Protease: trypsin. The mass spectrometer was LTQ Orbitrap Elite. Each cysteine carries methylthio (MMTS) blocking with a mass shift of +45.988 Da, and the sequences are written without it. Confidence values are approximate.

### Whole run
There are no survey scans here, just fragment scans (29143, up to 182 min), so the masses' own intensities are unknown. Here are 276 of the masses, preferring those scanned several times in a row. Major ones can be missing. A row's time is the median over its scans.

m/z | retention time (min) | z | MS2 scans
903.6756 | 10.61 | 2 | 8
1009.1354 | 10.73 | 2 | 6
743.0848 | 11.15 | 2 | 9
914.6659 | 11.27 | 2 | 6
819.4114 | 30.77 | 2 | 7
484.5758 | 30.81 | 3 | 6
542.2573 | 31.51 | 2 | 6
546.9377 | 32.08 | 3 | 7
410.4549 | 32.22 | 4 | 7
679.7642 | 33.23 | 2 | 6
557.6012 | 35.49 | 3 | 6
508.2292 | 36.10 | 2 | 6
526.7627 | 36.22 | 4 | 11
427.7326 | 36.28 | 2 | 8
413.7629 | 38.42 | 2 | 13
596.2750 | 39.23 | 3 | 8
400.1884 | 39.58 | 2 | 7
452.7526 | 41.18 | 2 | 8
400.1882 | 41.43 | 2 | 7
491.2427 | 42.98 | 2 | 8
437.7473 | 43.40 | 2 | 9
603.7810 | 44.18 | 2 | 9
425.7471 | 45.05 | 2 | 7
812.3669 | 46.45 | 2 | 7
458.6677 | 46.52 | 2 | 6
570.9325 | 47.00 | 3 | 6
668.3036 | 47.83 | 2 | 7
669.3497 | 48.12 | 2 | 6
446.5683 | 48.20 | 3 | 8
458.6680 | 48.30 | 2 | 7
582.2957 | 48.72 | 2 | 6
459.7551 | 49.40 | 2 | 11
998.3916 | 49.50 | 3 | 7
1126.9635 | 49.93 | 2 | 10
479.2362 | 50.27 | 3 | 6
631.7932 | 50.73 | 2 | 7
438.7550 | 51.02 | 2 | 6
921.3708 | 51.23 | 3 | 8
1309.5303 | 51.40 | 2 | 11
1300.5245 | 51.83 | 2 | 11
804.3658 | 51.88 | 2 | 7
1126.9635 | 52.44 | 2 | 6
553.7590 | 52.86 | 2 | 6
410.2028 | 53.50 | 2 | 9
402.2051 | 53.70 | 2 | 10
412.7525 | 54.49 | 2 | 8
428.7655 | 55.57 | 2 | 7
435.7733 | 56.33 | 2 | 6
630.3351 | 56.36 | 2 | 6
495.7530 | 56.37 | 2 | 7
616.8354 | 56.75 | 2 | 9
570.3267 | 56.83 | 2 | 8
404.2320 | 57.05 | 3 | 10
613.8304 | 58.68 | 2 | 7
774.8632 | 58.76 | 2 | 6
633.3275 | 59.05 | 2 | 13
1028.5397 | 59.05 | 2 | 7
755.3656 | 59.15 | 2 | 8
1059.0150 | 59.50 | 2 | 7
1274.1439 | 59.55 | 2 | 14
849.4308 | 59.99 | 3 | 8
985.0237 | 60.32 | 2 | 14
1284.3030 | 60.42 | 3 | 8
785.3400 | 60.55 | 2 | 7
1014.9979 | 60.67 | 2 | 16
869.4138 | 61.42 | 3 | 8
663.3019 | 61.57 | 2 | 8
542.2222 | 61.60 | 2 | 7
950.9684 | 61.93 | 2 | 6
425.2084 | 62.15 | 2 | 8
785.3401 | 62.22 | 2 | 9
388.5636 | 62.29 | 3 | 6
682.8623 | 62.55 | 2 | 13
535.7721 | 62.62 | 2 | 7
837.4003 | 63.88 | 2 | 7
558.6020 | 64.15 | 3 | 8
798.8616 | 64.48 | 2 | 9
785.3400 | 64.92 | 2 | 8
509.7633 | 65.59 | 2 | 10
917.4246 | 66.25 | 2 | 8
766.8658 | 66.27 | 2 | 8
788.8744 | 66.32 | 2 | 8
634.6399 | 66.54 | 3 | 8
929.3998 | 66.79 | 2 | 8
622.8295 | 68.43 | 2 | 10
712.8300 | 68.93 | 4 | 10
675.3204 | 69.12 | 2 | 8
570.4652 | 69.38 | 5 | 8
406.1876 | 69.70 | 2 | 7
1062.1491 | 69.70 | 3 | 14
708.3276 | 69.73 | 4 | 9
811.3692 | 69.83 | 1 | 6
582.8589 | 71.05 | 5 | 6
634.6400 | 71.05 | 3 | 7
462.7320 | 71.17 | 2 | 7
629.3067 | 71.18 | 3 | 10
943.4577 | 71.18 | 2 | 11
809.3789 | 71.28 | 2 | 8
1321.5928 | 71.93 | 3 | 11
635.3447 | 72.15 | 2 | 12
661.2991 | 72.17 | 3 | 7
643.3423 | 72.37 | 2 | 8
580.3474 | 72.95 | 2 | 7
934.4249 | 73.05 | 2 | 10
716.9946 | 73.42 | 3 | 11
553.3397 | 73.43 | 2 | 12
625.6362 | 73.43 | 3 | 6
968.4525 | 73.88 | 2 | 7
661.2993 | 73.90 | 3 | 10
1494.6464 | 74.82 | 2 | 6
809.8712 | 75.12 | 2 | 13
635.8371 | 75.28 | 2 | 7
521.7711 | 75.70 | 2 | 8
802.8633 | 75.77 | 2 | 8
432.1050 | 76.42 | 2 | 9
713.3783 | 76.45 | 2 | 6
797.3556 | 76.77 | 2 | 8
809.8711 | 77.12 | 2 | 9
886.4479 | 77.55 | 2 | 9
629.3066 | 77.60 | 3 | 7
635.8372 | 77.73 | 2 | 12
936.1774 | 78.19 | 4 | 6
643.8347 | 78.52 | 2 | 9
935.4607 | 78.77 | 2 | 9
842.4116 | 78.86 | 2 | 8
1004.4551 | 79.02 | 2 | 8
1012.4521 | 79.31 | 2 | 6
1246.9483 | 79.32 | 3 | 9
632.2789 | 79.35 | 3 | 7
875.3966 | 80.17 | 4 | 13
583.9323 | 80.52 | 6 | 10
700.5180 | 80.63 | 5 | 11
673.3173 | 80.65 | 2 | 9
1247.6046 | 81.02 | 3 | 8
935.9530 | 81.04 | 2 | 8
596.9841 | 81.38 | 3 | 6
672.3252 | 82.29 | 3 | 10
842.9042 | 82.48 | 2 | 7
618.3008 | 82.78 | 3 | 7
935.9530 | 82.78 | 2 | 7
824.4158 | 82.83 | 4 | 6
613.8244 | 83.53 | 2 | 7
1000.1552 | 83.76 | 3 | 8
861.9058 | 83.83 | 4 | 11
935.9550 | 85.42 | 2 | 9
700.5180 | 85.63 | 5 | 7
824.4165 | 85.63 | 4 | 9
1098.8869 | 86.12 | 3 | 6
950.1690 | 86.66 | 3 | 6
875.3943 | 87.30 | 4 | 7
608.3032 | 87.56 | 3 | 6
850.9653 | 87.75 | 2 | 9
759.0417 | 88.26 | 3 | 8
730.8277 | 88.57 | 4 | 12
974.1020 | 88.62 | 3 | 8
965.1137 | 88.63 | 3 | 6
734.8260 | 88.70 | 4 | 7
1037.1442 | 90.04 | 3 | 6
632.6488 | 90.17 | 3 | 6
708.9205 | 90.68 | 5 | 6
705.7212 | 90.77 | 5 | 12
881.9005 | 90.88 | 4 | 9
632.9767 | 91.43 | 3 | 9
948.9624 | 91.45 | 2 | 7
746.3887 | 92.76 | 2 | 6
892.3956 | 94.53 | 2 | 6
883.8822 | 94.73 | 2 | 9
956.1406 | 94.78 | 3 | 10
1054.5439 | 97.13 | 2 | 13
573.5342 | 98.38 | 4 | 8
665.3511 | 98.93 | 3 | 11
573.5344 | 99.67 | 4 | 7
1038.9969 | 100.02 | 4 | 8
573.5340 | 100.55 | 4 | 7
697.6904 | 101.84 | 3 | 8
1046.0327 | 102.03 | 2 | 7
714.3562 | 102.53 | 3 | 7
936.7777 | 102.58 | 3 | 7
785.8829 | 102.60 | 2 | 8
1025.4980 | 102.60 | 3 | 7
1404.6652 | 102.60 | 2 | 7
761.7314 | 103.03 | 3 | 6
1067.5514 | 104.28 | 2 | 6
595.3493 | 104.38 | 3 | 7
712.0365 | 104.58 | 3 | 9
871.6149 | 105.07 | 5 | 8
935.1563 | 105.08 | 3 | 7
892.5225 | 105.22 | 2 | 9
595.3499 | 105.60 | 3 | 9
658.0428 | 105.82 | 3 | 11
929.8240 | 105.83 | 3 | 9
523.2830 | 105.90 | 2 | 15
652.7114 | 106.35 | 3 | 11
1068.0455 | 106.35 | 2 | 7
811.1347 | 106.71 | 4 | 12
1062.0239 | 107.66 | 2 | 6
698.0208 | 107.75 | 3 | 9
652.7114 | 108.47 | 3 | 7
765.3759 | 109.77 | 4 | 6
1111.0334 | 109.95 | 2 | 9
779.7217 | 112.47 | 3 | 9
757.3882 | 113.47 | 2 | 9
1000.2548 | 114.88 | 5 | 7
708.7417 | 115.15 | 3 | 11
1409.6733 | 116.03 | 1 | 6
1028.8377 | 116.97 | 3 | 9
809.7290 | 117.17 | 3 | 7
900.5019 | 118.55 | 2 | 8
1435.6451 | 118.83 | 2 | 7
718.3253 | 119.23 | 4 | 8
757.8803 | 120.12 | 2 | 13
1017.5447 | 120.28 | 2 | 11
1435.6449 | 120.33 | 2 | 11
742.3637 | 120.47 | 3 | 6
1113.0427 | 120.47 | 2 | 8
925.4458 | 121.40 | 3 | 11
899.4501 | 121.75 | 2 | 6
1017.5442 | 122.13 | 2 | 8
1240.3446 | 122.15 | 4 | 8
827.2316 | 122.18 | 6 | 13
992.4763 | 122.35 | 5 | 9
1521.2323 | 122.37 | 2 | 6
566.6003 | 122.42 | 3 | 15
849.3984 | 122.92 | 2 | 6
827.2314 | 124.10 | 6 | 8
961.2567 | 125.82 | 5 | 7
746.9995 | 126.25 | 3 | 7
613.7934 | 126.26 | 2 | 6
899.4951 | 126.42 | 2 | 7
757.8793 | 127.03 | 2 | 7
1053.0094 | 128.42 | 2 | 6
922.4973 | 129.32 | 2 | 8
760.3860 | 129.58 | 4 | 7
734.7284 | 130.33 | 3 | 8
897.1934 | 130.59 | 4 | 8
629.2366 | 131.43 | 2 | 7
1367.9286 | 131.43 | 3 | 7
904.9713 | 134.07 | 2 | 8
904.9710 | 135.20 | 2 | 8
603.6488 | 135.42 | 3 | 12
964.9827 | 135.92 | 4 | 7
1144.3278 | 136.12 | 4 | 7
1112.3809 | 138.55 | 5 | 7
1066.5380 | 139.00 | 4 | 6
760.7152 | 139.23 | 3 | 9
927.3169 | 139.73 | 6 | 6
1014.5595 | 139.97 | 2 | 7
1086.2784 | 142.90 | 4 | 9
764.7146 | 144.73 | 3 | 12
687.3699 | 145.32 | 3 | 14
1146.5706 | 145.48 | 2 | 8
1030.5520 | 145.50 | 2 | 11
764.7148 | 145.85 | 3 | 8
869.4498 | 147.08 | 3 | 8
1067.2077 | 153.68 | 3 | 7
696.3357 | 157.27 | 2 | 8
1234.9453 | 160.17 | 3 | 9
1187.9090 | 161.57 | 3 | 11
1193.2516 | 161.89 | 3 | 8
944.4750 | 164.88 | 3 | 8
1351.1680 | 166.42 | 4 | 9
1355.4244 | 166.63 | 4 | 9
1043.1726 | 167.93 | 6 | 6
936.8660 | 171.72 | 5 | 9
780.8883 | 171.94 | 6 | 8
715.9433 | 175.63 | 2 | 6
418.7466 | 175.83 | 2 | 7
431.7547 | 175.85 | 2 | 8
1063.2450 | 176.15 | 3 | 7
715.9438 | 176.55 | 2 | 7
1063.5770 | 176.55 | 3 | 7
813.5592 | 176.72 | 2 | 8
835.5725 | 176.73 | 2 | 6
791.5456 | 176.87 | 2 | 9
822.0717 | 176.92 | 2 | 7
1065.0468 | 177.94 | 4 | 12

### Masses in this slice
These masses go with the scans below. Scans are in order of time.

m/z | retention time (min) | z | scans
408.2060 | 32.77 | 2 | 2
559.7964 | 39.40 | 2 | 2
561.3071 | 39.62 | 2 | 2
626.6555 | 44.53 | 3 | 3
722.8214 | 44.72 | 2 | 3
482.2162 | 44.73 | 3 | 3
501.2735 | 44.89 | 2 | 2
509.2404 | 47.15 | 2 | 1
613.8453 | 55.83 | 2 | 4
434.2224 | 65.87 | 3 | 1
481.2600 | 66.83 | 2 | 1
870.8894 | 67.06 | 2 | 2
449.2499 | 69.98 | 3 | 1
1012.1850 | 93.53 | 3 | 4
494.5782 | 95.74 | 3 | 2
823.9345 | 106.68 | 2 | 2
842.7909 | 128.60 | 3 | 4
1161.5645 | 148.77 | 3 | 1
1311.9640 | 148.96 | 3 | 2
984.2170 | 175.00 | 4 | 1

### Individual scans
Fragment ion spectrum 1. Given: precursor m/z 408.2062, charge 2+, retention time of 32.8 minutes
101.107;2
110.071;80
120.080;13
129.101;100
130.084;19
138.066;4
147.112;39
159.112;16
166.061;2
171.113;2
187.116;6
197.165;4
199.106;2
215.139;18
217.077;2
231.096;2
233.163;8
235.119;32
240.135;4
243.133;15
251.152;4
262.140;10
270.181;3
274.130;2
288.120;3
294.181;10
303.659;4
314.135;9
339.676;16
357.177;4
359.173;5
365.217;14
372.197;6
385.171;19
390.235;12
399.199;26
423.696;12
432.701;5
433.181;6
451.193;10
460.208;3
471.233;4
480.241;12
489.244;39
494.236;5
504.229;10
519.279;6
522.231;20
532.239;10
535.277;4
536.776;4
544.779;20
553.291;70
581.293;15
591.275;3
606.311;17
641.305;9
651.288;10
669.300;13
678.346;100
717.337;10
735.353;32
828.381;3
Best match: HPTDAFK 99%
Assignments:
ion	m/z
y1	147.112
y2	294.181
y3	365.217
y4	480.241
y5	581.293
y6	678.346
y6^2	339.676
b2	235.119
b4	451.193
b5	522.231
b6	669.300
y1-H2O	129.101
b4-H2O	433.181
b6-H2O	651.288
a5	494.236
a6	641.305
parent-H2O^2	399.199
internal PT-CO	171.113
internal PT	199.106
internal TDA	288.120
internal PTD	314.135
internal PTDA	385.171
internal PTDAF	532.239
immonium K	101.107
immonium H	110.071
immonium F	120.080

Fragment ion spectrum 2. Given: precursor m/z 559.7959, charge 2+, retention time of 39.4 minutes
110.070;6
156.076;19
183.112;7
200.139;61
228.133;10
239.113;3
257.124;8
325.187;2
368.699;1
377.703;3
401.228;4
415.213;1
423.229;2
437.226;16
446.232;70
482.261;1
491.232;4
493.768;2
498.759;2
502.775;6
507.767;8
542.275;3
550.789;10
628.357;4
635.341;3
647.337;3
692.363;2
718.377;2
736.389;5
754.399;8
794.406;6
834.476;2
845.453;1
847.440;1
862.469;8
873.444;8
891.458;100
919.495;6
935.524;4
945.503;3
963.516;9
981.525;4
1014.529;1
Best match: NLPFRPHTH 99%
Assignments:
ion	m/z
y1	156.076
y2	257.124
y4	491.232
y5	647.337
y6	794.406
y7	891.458
y7^2	446.232
y8^2	502.775
b2	228.133
b3	325.187
b5	628.357
b7	862.469
b8	963.516
b8^2	482.261
y2-H2O	239.113
y7-H2O	873.444
y7-H2O^2	437.226
y8-H2O^2	493.768
b7-NH3^2	423.229
b8-H2O	945.503
a2	200.139
a7	834.476
a8	935.524
parent-H2O^2	550.789
internal PFR	401.228
internal PFRPH	635.341
internal PFRPHT	736.389
immonium H	110.070

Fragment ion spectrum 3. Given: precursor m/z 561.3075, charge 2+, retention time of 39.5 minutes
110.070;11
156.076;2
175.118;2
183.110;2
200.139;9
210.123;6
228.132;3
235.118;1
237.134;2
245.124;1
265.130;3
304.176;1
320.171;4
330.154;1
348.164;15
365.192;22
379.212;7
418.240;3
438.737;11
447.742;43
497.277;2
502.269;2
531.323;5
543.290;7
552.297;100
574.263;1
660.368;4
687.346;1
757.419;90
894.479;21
Best match: QVHPEIGVSR 99%
Assignments:
ion	m/z
y1	175.118
y4	418.240
y5	531.323
y6	660.368
y7	757.419
y7^2	379.212
y8	894.479
y8^2	447.742
y9^2	497.277
b2	228.132
b3	365.192
y2-NH3	245.124
y8-H2O^2	438.737
b2-H2O	210.123
b3-NH3	348.164
b5-NH3	574.263
b6-NH3	687.346
a2	200.139
parent-H2O^2	552.297
internal HP	235.118
internal VH	237.134
immonium H	110.070

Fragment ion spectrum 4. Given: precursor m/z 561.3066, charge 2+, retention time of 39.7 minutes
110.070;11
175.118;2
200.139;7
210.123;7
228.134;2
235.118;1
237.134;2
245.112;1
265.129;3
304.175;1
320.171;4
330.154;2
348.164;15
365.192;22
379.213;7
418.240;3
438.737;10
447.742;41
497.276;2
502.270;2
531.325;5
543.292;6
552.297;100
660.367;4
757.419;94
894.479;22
Same precursor as scan 3 and at about the same time. Recurring here: that scan's y4, y5, y6, y7, y7^2, y8, y8^2 and y9^2.
Best match: QVHPEIGVSR 99%
Assignments:
ion	m/z
y1	175.118
y4	418.240
y5	531.325
y6	660.367
y7	757.419
y7^2	379.213
y8	894.479
y8^2	447.742
y9^2	497.276
b2	228.134
b3	365.192
y8-H2O^2	438.737
b2-H2O	210.123
b3-NH3	348.164
a2	200.139
parent-H2O^2	552.297
internal HP	235.118
internal VH	237.134
immonium H	110.070

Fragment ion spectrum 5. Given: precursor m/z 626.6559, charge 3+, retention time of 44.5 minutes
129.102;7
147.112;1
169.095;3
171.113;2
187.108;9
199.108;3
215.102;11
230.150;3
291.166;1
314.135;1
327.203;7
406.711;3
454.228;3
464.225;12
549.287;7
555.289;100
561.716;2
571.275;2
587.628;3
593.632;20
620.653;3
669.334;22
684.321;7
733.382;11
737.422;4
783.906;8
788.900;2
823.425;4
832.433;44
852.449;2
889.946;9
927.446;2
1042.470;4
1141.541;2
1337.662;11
Best match: VDPTKPVVDDKTEYGSK 99%
Assignments:
ion	m/z
y1	147.112
y3	291.166
y4	454.228
y6	684.321
y7^2	406.711
y8	927.446
y8^2	464.225
y9	1042.470
y10	1141.541
y10^2	571.275
y12	1337.662
y12^2	669.334
y13^2	733.382
y14^2	783.906
y15^2	832.433
y15^3	555.289
y16^2	889.946
y16^3	593.632
b2	215.102
b7	737.422
y1-H2O	129.102
y15-H2O^2	823.425
a2	187.108
parent-H2O^3	620.653
internal PT-CO	171.113
internal PT	199.108
internal TK	230.150
internal DPT	314.135
internal PTK	327.203

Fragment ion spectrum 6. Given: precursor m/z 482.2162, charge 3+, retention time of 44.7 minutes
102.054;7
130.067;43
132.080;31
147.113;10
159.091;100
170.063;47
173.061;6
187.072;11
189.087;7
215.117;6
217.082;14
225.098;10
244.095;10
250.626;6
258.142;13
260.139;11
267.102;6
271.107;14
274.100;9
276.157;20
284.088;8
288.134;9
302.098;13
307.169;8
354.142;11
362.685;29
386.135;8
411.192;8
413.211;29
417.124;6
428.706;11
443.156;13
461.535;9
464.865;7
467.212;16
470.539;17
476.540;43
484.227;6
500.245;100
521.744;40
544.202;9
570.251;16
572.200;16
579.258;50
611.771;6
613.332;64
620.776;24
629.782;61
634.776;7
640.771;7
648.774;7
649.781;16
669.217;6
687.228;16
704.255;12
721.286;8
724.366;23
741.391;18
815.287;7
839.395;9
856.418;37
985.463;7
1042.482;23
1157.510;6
Best match: WTDGEDQLSHEK 99%
Assignments:
ion	m/z
y1	147.113
y2	276.157
y3	413.211
y4	500.245
y4^2	250.626
y5	613.332
y5^2	307.169
y6	741.391
y7	856.418
y7^2	428.706
y8	985.463
y9	1042.482
y9^2	521.744
y10	1157.510
y10^2	579.258
y11^2	629.782
b2	288.134
b6	704.255
y2-H2O	258.142
y2-NH3^2	130.067
y6-NH3	724.366
y6-NH3^2	362.685
y7-NH3	839.395
y8-H2O^2	484.227
y10-H2O^2	570.251
y11-H2O^2	620.776
b7-NH3	815.287
b11-H2O^2	640.771
a2	260.139
parent-NH3^3	476.540
internal GE	187.072
internal TD-CO	189.087
internal TD	217.082
internal SH	225.098
internal DQ	244.095
internal DGE-H2O	284.088
internal DGE	302.098
internal SHE	354.142
internal DGED	417.124
immonium E	102.054
immonium W	159.091

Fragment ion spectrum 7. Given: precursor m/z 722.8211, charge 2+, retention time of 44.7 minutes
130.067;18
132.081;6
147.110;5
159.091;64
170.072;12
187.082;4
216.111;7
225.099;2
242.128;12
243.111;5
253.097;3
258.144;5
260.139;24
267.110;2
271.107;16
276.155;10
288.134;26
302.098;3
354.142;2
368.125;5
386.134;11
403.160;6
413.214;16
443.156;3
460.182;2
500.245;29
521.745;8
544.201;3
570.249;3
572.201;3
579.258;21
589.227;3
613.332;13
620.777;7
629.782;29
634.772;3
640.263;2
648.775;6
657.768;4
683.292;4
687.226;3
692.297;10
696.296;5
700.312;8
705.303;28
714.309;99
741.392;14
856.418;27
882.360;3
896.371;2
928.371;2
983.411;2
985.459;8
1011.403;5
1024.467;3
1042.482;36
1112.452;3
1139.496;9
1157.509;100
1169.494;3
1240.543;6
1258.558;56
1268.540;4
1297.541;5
The same neutral mass as scan 6, at another charge and at about the same time. Shared peaks include scan 6's y6, y7, y8, y9, y9^2, y10, y10^2 and y11^2.
Best match: WTDGEDQLSHEK 99%
Assignments:
ion	m/z
y2	276.155
y3	413.214
y4	500.245
y5	613.332
y6	741.392
y7	856.418
y8	985.459
y9	1042.482
y9^2	521.745
y10	1157.509
y10^2	579.258
y11	1258.558
y11^2	629.782
b2	288.134
b3	403.160
b4	460.182
b5	589.227
b10	1169.494
y2-H2O	258.144
y9-H2O	1024.467
y10-H2O	1139.496
y10-H2O^2	570.249
y11-H2O	1240.543
y11-H2O^2	620.777
b8-NH3	928.371
a2	260.139
parent-NH3^2	714.309
internal SH	225.099
internal HE	267.110
internal DGE	302.098
internal SHE	354.142
immonium W	159.091

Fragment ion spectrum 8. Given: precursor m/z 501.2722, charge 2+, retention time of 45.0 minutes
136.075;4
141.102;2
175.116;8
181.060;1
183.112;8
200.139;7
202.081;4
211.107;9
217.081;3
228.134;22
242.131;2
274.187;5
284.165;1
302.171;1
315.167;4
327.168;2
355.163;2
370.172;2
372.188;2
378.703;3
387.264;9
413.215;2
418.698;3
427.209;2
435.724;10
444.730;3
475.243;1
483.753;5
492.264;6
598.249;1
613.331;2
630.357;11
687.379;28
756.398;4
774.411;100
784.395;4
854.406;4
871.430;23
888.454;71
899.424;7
Best match: LNSGQDLVR 35%; alternatively INSGQDLVR 30%; alternatively INSGQDIVR 30%
Assignments, taking the likeliest candidate:
ion	m/z
y2	274.187
y5	630.357
y6	687.379
y7	774.411
y8	888.454
y8^2	444.730
b2	228.134
b3	315.167
b4	372.188
y5-NH3	613.331
y7-H2O	756.398
y7-H2O^2	378.703
y8-NH3	871.430
y8-H2O^2	435.724
b2-NH3	211.107
b4-NH3	355.163
b6-NH3	598.249
a2	200.139
parent-H2O^2	492.264
internal NS	202.081

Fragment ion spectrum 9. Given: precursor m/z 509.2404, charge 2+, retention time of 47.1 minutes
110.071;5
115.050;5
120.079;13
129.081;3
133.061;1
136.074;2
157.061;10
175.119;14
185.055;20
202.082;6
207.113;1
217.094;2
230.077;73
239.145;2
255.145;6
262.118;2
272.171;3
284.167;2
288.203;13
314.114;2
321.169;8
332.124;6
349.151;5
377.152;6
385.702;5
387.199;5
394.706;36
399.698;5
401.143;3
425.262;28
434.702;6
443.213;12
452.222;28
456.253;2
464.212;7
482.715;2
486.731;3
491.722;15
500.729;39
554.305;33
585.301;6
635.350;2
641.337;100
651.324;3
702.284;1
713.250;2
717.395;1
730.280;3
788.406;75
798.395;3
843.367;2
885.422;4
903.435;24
Best match: NN(deam)FSEHLR 98%
Assignments:
ion	m/z
y1	175.119
y2	288.203
y3	425.262
y4	554.305
y5	641.337
y5^2	321.169
y6	788.406
y6^2	394.706
y7	903.435
y7^2	452.222
b2	230.077
b6	730.280
b7	843.367
y6-H2O^2	385.702
y7-H2O	885.422
y7-H2O^2	443.213
b6-NH3	713.250
a2	202.082
a3	349.151
a6	702.284
parent-NH3^2	500.729
immonium H	110.071
immonium F	120.079

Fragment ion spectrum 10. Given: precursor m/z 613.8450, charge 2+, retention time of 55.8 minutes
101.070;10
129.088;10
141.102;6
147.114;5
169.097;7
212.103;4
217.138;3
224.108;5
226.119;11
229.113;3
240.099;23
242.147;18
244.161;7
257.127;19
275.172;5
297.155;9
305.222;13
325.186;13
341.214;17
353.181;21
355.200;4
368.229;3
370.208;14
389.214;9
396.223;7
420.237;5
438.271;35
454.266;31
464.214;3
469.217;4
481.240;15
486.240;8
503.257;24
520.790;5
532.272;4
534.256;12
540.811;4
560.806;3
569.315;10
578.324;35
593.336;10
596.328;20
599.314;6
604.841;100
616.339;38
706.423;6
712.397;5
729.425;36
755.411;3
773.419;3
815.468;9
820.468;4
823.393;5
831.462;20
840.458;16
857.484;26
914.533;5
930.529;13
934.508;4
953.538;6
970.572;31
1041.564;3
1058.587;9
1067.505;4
Best match: QQLQILNNQK 99%
Assignments:
ion	m/z
y1	147.114
y2	275.172
y3	389.214
y4	503.257
y5	616.339
y6	729.425
y7	857.484
y8	970.572
b2	257.127
b3	370.208
y5-NH3	599.314
y6-NH3	712.397
y7-NH3	840.458
y8-NH3	953.538
b2-NH3	240.099
b3-NH3	353.181
b4-NH3	481.240
b5-H2O	593.336
b6-H2O	706.423
b7-H2O	820.468
b8-H2O	934.508
a1	101.070
parent-H2O^2	604.841

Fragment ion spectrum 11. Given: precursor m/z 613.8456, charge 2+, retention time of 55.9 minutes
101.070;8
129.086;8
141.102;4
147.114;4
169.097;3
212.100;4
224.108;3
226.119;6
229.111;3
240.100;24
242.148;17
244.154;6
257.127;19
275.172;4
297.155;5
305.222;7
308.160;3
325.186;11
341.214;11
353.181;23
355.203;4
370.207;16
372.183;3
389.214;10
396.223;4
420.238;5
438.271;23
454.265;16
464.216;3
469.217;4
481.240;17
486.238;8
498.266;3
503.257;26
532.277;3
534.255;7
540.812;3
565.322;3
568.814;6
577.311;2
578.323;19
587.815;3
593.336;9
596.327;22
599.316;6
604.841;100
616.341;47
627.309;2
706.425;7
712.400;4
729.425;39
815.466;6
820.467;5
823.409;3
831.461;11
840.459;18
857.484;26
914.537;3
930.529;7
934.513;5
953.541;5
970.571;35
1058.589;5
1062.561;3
Same precursor as scan 10 and at about the same time. The peaks in common include scan 10's y1, y2, y3, y4, y5, y6, y7 and y8.
Best match: QQLQILNNQK 99%
Assignments:
ion	m/z
y1	147.114
y2	275.172
y3	389.214
y4	503.257
y5	616.341
y6	729.425
y7	857.484
y8	970.571
b2	257.127
b3	370.207
b4	498.266
y5-NH3	599.316
y6-NH3	712.400
y7-NH3	840.459
y8-NH3	953.541
b2-NH3	240.100
b3-NH3	353.181
b4-NH3	481.240
b5-H2O	593.336
b6-H2O	706.425
b7-H2O	820.467
b8-H2O	934.513
b9-H2O	1062.561
a1	101.070
parent-H2O^2	604.841
internal QL	242.148

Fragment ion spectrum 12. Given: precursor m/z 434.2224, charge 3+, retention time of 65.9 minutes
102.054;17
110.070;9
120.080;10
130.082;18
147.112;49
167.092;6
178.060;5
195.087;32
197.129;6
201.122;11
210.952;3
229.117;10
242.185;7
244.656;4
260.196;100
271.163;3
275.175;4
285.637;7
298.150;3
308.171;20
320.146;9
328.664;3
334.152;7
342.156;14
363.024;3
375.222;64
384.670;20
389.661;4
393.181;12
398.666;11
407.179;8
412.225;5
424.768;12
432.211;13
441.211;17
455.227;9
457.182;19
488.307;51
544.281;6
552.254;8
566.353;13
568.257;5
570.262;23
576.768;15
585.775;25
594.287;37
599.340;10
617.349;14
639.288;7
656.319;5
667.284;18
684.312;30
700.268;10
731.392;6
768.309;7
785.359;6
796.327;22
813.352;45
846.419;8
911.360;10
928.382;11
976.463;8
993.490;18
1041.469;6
Best match: IGHFDNEIDIK 99%
Assignments:
ion	m/z
y1	147.112
y2	260.196
y3	375.222
y4	488.307
y4^2	244.656
y5	617.349
y6	731.392
y7	846.419
y8	993.490
y10^2	594.287
b3	308.171
b5	570.262
b5^2	285.637
b6	684.312
b7	813.352
b7^2	407.179
b9	1041.469
y2-H2O	242.185
y5-H2O	599.340
y8-NH3	976.463
y10-NH3^2	585.775
b5-H2O	552.254
b6-NH3	667.284
b7-NH3	796.327
b7-NH3^2	398.666
a7	785.359
internal GH-CO	167.092
internal GH	195.087
internal ID-CO	201.122
internal ID	229.117
internal GHF	342.156
internal GHFD	457.182
immonium E	102.054
immonium H	110.070
immonium F	120.080

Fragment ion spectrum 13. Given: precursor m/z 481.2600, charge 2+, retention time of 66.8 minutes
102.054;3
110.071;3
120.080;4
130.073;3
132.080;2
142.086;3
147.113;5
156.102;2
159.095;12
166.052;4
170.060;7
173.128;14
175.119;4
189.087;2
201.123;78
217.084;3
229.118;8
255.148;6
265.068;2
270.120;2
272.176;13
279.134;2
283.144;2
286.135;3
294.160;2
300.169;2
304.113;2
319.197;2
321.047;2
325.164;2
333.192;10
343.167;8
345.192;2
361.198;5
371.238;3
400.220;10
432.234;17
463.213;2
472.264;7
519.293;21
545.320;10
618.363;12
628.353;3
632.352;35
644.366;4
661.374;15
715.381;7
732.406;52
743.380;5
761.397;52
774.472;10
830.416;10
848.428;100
Best match: ISESLAWR 99%
Assignments:
ion	m/z
y1	175.119
y2	361.198
y3	432.234
y4	545.320
y5	632.352
y6	761.397
y7	848.428
b2	201.123
y6-H2O	743.380
y7-H2O	830.416
a2	173.128
internal SES	304.113
immonium E	102.054

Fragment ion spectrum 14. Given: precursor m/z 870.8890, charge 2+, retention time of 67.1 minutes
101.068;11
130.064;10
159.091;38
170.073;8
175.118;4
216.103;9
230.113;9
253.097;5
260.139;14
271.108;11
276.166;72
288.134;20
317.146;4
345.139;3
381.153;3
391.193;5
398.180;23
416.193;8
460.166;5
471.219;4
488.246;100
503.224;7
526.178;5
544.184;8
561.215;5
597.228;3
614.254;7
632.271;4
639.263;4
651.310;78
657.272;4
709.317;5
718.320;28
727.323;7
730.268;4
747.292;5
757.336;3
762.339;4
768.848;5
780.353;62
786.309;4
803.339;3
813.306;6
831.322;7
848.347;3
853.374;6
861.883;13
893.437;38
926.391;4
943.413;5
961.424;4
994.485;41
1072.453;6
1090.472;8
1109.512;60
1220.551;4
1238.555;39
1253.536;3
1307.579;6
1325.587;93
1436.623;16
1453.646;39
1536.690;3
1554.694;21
Best match: WTQSEDTLEYPDTR 99%
Assignments:
ion	m/z
y1	175.118
y2	276.166
y3	391.193
y4	488.246
y5	651.310
y6	780.353
y7	893.437
y8	994.485
y9	1109.512
y10	1238.555
y11	1325.587
y12	1453.646
y12^2	727.323
y13	1554.694
b2	288.134
b3	416.193
b4	503.224
b5	632.271
b6	747.292
b7	848.347
b8	961.424
b9	1090.472
b10	1253.536
y4-NH3	471.219
y6-H2O	762.339
y10-H2O	1220.551
y11-H2O	1307.579
y12-NH3	1436.623
y12-H2O^2	718.320
y13-H2O	1536.690
y13-H2O^2	768.848
b3-H2O	398.180
b5-H2O	614.254
b6-NH3	730.268
b7-NH3	831.322
b8-H2O	943.413
b9-H2O	1072.453
a2	260.139
parent-H2O^2	861.883
internal TQ	230.113
internal TQS	317.146
internal QSE	345.139
internal QSED	460.166
immonium W	159.091

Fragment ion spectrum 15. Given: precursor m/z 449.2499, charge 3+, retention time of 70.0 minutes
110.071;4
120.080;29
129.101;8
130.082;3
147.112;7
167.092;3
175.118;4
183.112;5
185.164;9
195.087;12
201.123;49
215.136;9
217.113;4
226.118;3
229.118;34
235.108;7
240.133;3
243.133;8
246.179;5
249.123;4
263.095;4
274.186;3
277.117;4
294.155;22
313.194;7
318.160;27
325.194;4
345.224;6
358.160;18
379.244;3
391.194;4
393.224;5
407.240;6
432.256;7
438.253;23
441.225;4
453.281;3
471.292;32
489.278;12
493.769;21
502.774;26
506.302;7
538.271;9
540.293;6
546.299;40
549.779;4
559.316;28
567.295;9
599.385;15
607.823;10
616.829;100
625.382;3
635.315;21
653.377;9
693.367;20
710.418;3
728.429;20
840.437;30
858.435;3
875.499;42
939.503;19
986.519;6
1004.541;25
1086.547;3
Best match: IDLEFEKPQVK 99%
Assignments:
ion	m/z
y1	147.112
y2	246.179
y4	471.292
y5	599.385
y6	728.429
y7	875.499
y7^2	438.253
y8	1004.541
y8^2	502.774
y9^2	559.316
y10^2	616.829
b2	229.118
y1-H2O	129.101
y4-H2O	453.281
y6-H2O	710.418
y8-H2O^2	493.769
y10-H2O^2	607.823
a2	201.123
internal PQ	226.118
internal LE	243.133
internal EF-CO	249.123
internal EF	277.117
internal DLE	358.160
immonium F	120.080

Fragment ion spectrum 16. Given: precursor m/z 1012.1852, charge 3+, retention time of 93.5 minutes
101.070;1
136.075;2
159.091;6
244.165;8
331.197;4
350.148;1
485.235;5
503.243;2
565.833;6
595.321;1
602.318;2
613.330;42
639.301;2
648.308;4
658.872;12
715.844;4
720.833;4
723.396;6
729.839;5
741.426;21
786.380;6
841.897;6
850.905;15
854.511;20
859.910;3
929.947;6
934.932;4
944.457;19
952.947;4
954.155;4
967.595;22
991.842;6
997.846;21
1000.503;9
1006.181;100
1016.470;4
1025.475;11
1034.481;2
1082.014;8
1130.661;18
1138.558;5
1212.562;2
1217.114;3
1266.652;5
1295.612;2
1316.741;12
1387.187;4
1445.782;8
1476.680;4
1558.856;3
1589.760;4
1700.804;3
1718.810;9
Best match: FDVFEKQVLPLVECNQNLIQQNELK 90%
Assignments:
ion	m/z
y14	1718.810
y14^2	859.910
b10^2	602.318
b11	1316.741
b11^2	658.872
b17^2	1025.475
b18^2	1082.014
b19^2	1138.558
b21^2	1266.652
y5-H2O	613.330
y14-H2O	1700.804
y14-H2O^2	850.905
b17-H2O^2	1016.470
parent-H2O^3	1006.181
internal QNEL	485.235
immonium Q	101.070

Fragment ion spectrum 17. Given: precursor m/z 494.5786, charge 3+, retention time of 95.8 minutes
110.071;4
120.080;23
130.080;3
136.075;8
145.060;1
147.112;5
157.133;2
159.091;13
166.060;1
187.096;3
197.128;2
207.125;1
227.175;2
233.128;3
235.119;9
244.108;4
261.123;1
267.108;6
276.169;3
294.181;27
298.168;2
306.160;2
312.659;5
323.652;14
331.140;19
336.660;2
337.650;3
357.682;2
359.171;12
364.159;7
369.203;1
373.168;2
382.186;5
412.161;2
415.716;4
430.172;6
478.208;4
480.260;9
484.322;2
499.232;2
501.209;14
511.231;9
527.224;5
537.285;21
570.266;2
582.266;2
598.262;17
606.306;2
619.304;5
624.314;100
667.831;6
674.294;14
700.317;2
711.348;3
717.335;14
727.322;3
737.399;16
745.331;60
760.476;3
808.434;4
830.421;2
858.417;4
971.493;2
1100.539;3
Best match: FPHEYAISGWFK 99%
Assignments:
ion	m/z
y1	147.112
y2	294.181
y3	480.260
y4	537.285
y5	624.314
y5^2	312.659
y6	737.399
y6^2	369.203
y7	808.434
y8	971.493
y9	1100.539
y10^2	619.304
y11^2	667.831
b3	382.186
b4	511.231
b5	674.294
b5^2	337.650
b6	745.331
b6^2	373.168
b7	858.417
y2-H2O	276.169
y5-H2O	606.306
b6-H2O	727.322
b6-H2O^2	364.159
a6	717.335
a7	830.421
internal SG	145.060
internal PH-CO	207.125
internal PH	235.119
internal GW	244.108
internal HE	267.108
internal SGW	331.140
internal HEY-H2O	412.161
internal HEY	430.172
internal SGWF	478.208
internal HEYA	501.209
internal PHEY	527.224
internal PHEYA	598.262
internal PHEYAI	711.348
immonium H	110.071
immonium F	120.080
immonium Y	136.075
immonium W	159.091

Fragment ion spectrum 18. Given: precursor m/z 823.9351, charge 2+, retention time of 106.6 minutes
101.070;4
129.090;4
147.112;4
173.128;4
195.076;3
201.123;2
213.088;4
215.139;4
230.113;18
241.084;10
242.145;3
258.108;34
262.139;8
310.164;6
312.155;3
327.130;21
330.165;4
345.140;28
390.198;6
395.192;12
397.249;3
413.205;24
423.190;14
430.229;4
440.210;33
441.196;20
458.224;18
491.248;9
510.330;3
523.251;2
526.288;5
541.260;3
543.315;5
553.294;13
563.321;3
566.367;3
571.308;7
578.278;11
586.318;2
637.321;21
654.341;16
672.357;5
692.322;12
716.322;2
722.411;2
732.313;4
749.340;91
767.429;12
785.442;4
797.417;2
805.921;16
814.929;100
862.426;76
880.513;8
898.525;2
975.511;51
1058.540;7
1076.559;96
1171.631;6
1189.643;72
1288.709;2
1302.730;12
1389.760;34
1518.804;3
Best match: QESILTLLGNSTQDK 99%
Assignments:
ion	m/z
y1	147.112
y2	262.139
y3	390.198
y4	491.248
y5	578.278
y6	692.322
y7	749.340
y8	862.426
y9	975.511
y10	1076.559
y11	1189.643
y12	1302.730
y13	1389.760
y14	1518.804
b2	258.108
b3	345.140
b4	458.224
b5	571.308
b6	672.357
b7	785.442
b8	898.525
y7-NH3	732.313
y10-H2O	1058.540
y11-H2O	1171.631
y11-H2O^2	586.318
b2-NH3	241.084
b3-H2O	327.130
b4-H2O	440.210
b4-NH3	441.196
b5-H2O	553.294
b6-H2O	654.341
b7-H2O	767.429
b8-H2O	880.513
a1	101.070
a2	230.113
a4	430.229
a5	543.315
parent-H2O^2	814.929
internal SI-CO	173.128
internal SI	201.123
internal LT	215.139
internal ESI-H2O	312.155
internal ESI	330.165

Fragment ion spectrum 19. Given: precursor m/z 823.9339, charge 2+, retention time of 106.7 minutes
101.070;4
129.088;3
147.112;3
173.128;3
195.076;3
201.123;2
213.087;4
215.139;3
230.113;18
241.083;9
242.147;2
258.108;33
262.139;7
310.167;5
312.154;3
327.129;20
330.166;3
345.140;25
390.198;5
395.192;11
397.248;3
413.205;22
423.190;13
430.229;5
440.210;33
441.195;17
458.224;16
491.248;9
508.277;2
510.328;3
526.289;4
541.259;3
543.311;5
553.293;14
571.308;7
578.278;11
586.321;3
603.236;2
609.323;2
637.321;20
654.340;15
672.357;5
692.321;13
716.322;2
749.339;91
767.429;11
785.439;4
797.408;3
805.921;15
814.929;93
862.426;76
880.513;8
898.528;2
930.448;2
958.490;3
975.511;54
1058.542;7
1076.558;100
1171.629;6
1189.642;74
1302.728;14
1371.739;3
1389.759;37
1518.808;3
The same precursor as scan 18 and at about the same time. Shared peaks include that scan's y7, y8, y9, y10, y11, y12, y13 and y14.
Best match: QESILTLLGNSTQDK 99%
Assignments:
ion	m/z
y1	147.112
y2	262.139
y3	390.198
y4	491.248
y5	578.278
y6	692.321
y7	749.339
y8	862.426
y9	975.511
y10	1076.558
y11	1189.642
y12	1302.728
y13	1389.759
y14	1518.808
b2	258.108
b3	345.140
b4	458.224
b5	571.308
b6	672.357
b7	785.439
b8	898.528
y9-NH3	958.490
y10-H2O	1058.542
y11-H2O	1171.629
y11-H2O^2	586.321
y13-H2O	1371.739
b2-NH3	241.083
b3-H2O	327.129
b4-H2O	440.210
b4-NH3	441.195
b5-H2O	553.293
b6-H2O	654.340
b7-H2O	767.429
b8-H2O	880.513
a1	101.070
a2	230.113
a4	430.229
a5	543.311
parent-H2O^2	814.929
internal SI-CO	173.128
internal SI	201.123
internal LT	215.139
internal ESI-H2O	312.154
internal ESI	330.166

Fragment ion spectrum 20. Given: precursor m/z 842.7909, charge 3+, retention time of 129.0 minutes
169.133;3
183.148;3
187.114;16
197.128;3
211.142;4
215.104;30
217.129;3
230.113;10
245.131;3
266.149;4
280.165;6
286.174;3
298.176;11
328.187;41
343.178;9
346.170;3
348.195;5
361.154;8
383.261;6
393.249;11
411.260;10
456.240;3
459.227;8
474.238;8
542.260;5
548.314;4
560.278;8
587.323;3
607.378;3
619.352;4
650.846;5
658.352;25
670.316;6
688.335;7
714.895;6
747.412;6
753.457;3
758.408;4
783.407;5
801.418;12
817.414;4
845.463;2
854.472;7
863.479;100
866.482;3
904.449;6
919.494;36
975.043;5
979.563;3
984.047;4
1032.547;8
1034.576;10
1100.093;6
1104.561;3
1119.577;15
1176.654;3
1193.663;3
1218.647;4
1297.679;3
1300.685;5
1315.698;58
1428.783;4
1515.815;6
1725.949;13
Best match: no peptide assigned

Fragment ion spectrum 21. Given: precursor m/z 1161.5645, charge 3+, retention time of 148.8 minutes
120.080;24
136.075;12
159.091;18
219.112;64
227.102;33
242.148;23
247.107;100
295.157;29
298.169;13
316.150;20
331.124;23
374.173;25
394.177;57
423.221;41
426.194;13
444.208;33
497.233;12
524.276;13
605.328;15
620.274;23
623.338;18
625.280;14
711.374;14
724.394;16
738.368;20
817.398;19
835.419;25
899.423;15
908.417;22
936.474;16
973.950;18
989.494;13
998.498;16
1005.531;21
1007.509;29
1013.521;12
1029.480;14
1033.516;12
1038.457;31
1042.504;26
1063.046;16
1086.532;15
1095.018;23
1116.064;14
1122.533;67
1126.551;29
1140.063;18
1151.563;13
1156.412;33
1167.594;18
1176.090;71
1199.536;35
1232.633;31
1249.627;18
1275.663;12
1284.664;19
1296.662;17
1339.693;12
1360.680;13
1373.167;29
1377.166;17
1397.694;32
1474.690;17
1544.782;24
Best match: unknown

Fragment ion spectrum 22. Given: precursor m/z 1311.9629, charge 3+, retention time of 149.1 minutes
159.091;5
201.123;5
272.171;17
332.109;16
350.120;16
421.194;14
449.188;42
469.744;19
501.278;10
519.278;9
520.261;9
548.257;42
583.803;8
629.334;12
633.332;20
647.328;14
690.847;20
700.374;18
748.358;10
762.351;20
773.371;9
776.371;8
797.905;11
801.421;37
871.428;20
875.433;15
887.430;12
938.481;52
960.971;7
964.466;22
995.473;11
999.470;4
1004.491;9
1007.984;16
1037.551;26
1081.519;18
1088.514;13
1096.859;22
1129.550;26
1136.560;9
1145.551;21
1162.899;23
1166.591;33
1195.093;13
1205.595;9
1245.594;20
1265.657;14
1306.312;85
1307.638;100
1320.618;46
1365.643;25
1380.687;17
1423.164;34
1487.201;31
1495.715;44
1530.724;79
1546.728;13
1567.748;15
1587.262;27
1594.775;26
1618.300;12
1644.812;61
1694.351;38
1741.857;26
Best match: VTCVVVDVSEEEPDVQFSWFVNNVEVHTAQTQPR 90%
Assignments:
ion	m/z
y2	272.171
y4	501.278
y5	629.334
y6	700.374
y7	801.421
y8	938.481
y8^2	469.744
y9	1037.551
y9^2	519.278
y10	1166.591
y10^2	583.803
y11	1265.657
y11^2	633.332
b2	201.123
b3	350.120
b4	449.188
b5	548.257
b6	647.328
b7	762.351
b3-H2O	332.109
a4	421.194
a5	520.261
immonium W	159.091

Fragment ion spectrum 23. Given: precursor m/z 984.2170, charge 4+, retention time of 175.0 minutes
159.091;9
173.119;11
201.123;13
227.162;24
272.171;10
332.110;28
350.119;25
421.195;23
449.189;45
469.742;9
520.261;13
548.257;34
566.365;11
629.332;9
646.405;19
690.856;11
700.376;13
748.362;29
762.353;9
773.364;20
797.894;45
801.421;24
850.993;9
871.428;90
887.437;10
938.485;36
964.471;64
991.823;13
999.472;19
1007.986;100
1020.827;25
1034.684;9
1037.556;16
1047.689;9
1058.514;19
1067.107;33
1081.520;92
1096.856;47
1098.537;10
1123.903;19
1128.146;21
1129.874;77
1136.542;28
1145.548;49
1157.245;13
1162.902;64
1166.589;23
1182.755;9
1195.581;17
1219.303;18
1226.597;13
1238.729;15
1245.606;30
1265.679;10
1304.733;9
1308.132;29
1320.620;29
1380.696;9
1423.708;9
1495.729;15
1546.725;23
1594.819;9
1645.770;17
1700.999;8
Same neutral mass as scan 22, in a different charge state, but 26 min later. Recurring here: that scan's y5, y6, y7, y8, y8^2, y9, y10 and y11.
Best match: VTCVVVDVSEEEPDVQFSWFVNNVEVHTAQTQPR 90%
Assignments:
ion	m/z
y2	272.171
y5	629.332
y6	700.376
y7	801.421
y8	938.485
y8^2	469.742
y9	1037.556
y10	1166.589
y11	1265.679
y31^3	1195.581
b2	201.123
b3	350.119
b4	449.189
b5	548.257
b7	762.353
b3-H2O	332.110
a4	421.195
a5	520.261
immonium W	159.091

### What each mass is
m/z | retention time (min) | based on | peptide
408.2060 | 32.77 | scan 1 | HPTDAFK
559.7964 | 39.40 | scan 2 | NLPFRPHTH
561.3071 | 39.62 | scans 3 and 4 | QVHPEIGVSR
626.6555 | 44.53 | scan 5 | VDPTKPVVDDKTEYGSK
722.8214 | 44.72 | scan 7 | WTDGEDQLSHEK
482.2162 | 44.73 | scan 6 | WTDGEDQLSHEK
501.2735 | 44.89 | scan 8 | LNSGQDLVR (I or L uncertain)
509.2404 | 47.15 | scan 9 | NN(deam)FSEHLR
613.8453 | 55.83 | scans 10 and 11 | QQLQILNNQK
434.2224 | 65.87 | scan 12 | IGHFDNEIDIK
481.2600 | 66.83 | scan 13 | ISESLAWR
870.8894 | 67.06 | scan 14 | WTQSEDTLEYPDTR
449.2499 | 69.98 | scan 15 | IDLEFEKPQVK
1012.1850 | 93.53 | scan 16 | FDVFEKQVLPLVECNQNLIQQNELK
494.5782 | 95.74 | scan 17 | FPHEYAISGWFK
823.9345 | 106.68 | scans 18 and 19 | QESILTLLGNSTQDK
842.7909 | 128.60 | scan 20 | no label
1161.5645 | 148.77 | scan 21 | no label
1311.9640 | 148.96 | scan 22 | VTCVVVDVSEEEPDVQFSWFVNNVEVHTAQTQPR
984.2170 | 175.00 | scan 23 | VTCVVVDVSEEEPDVQFSWFVNNVEVHTAQTQPR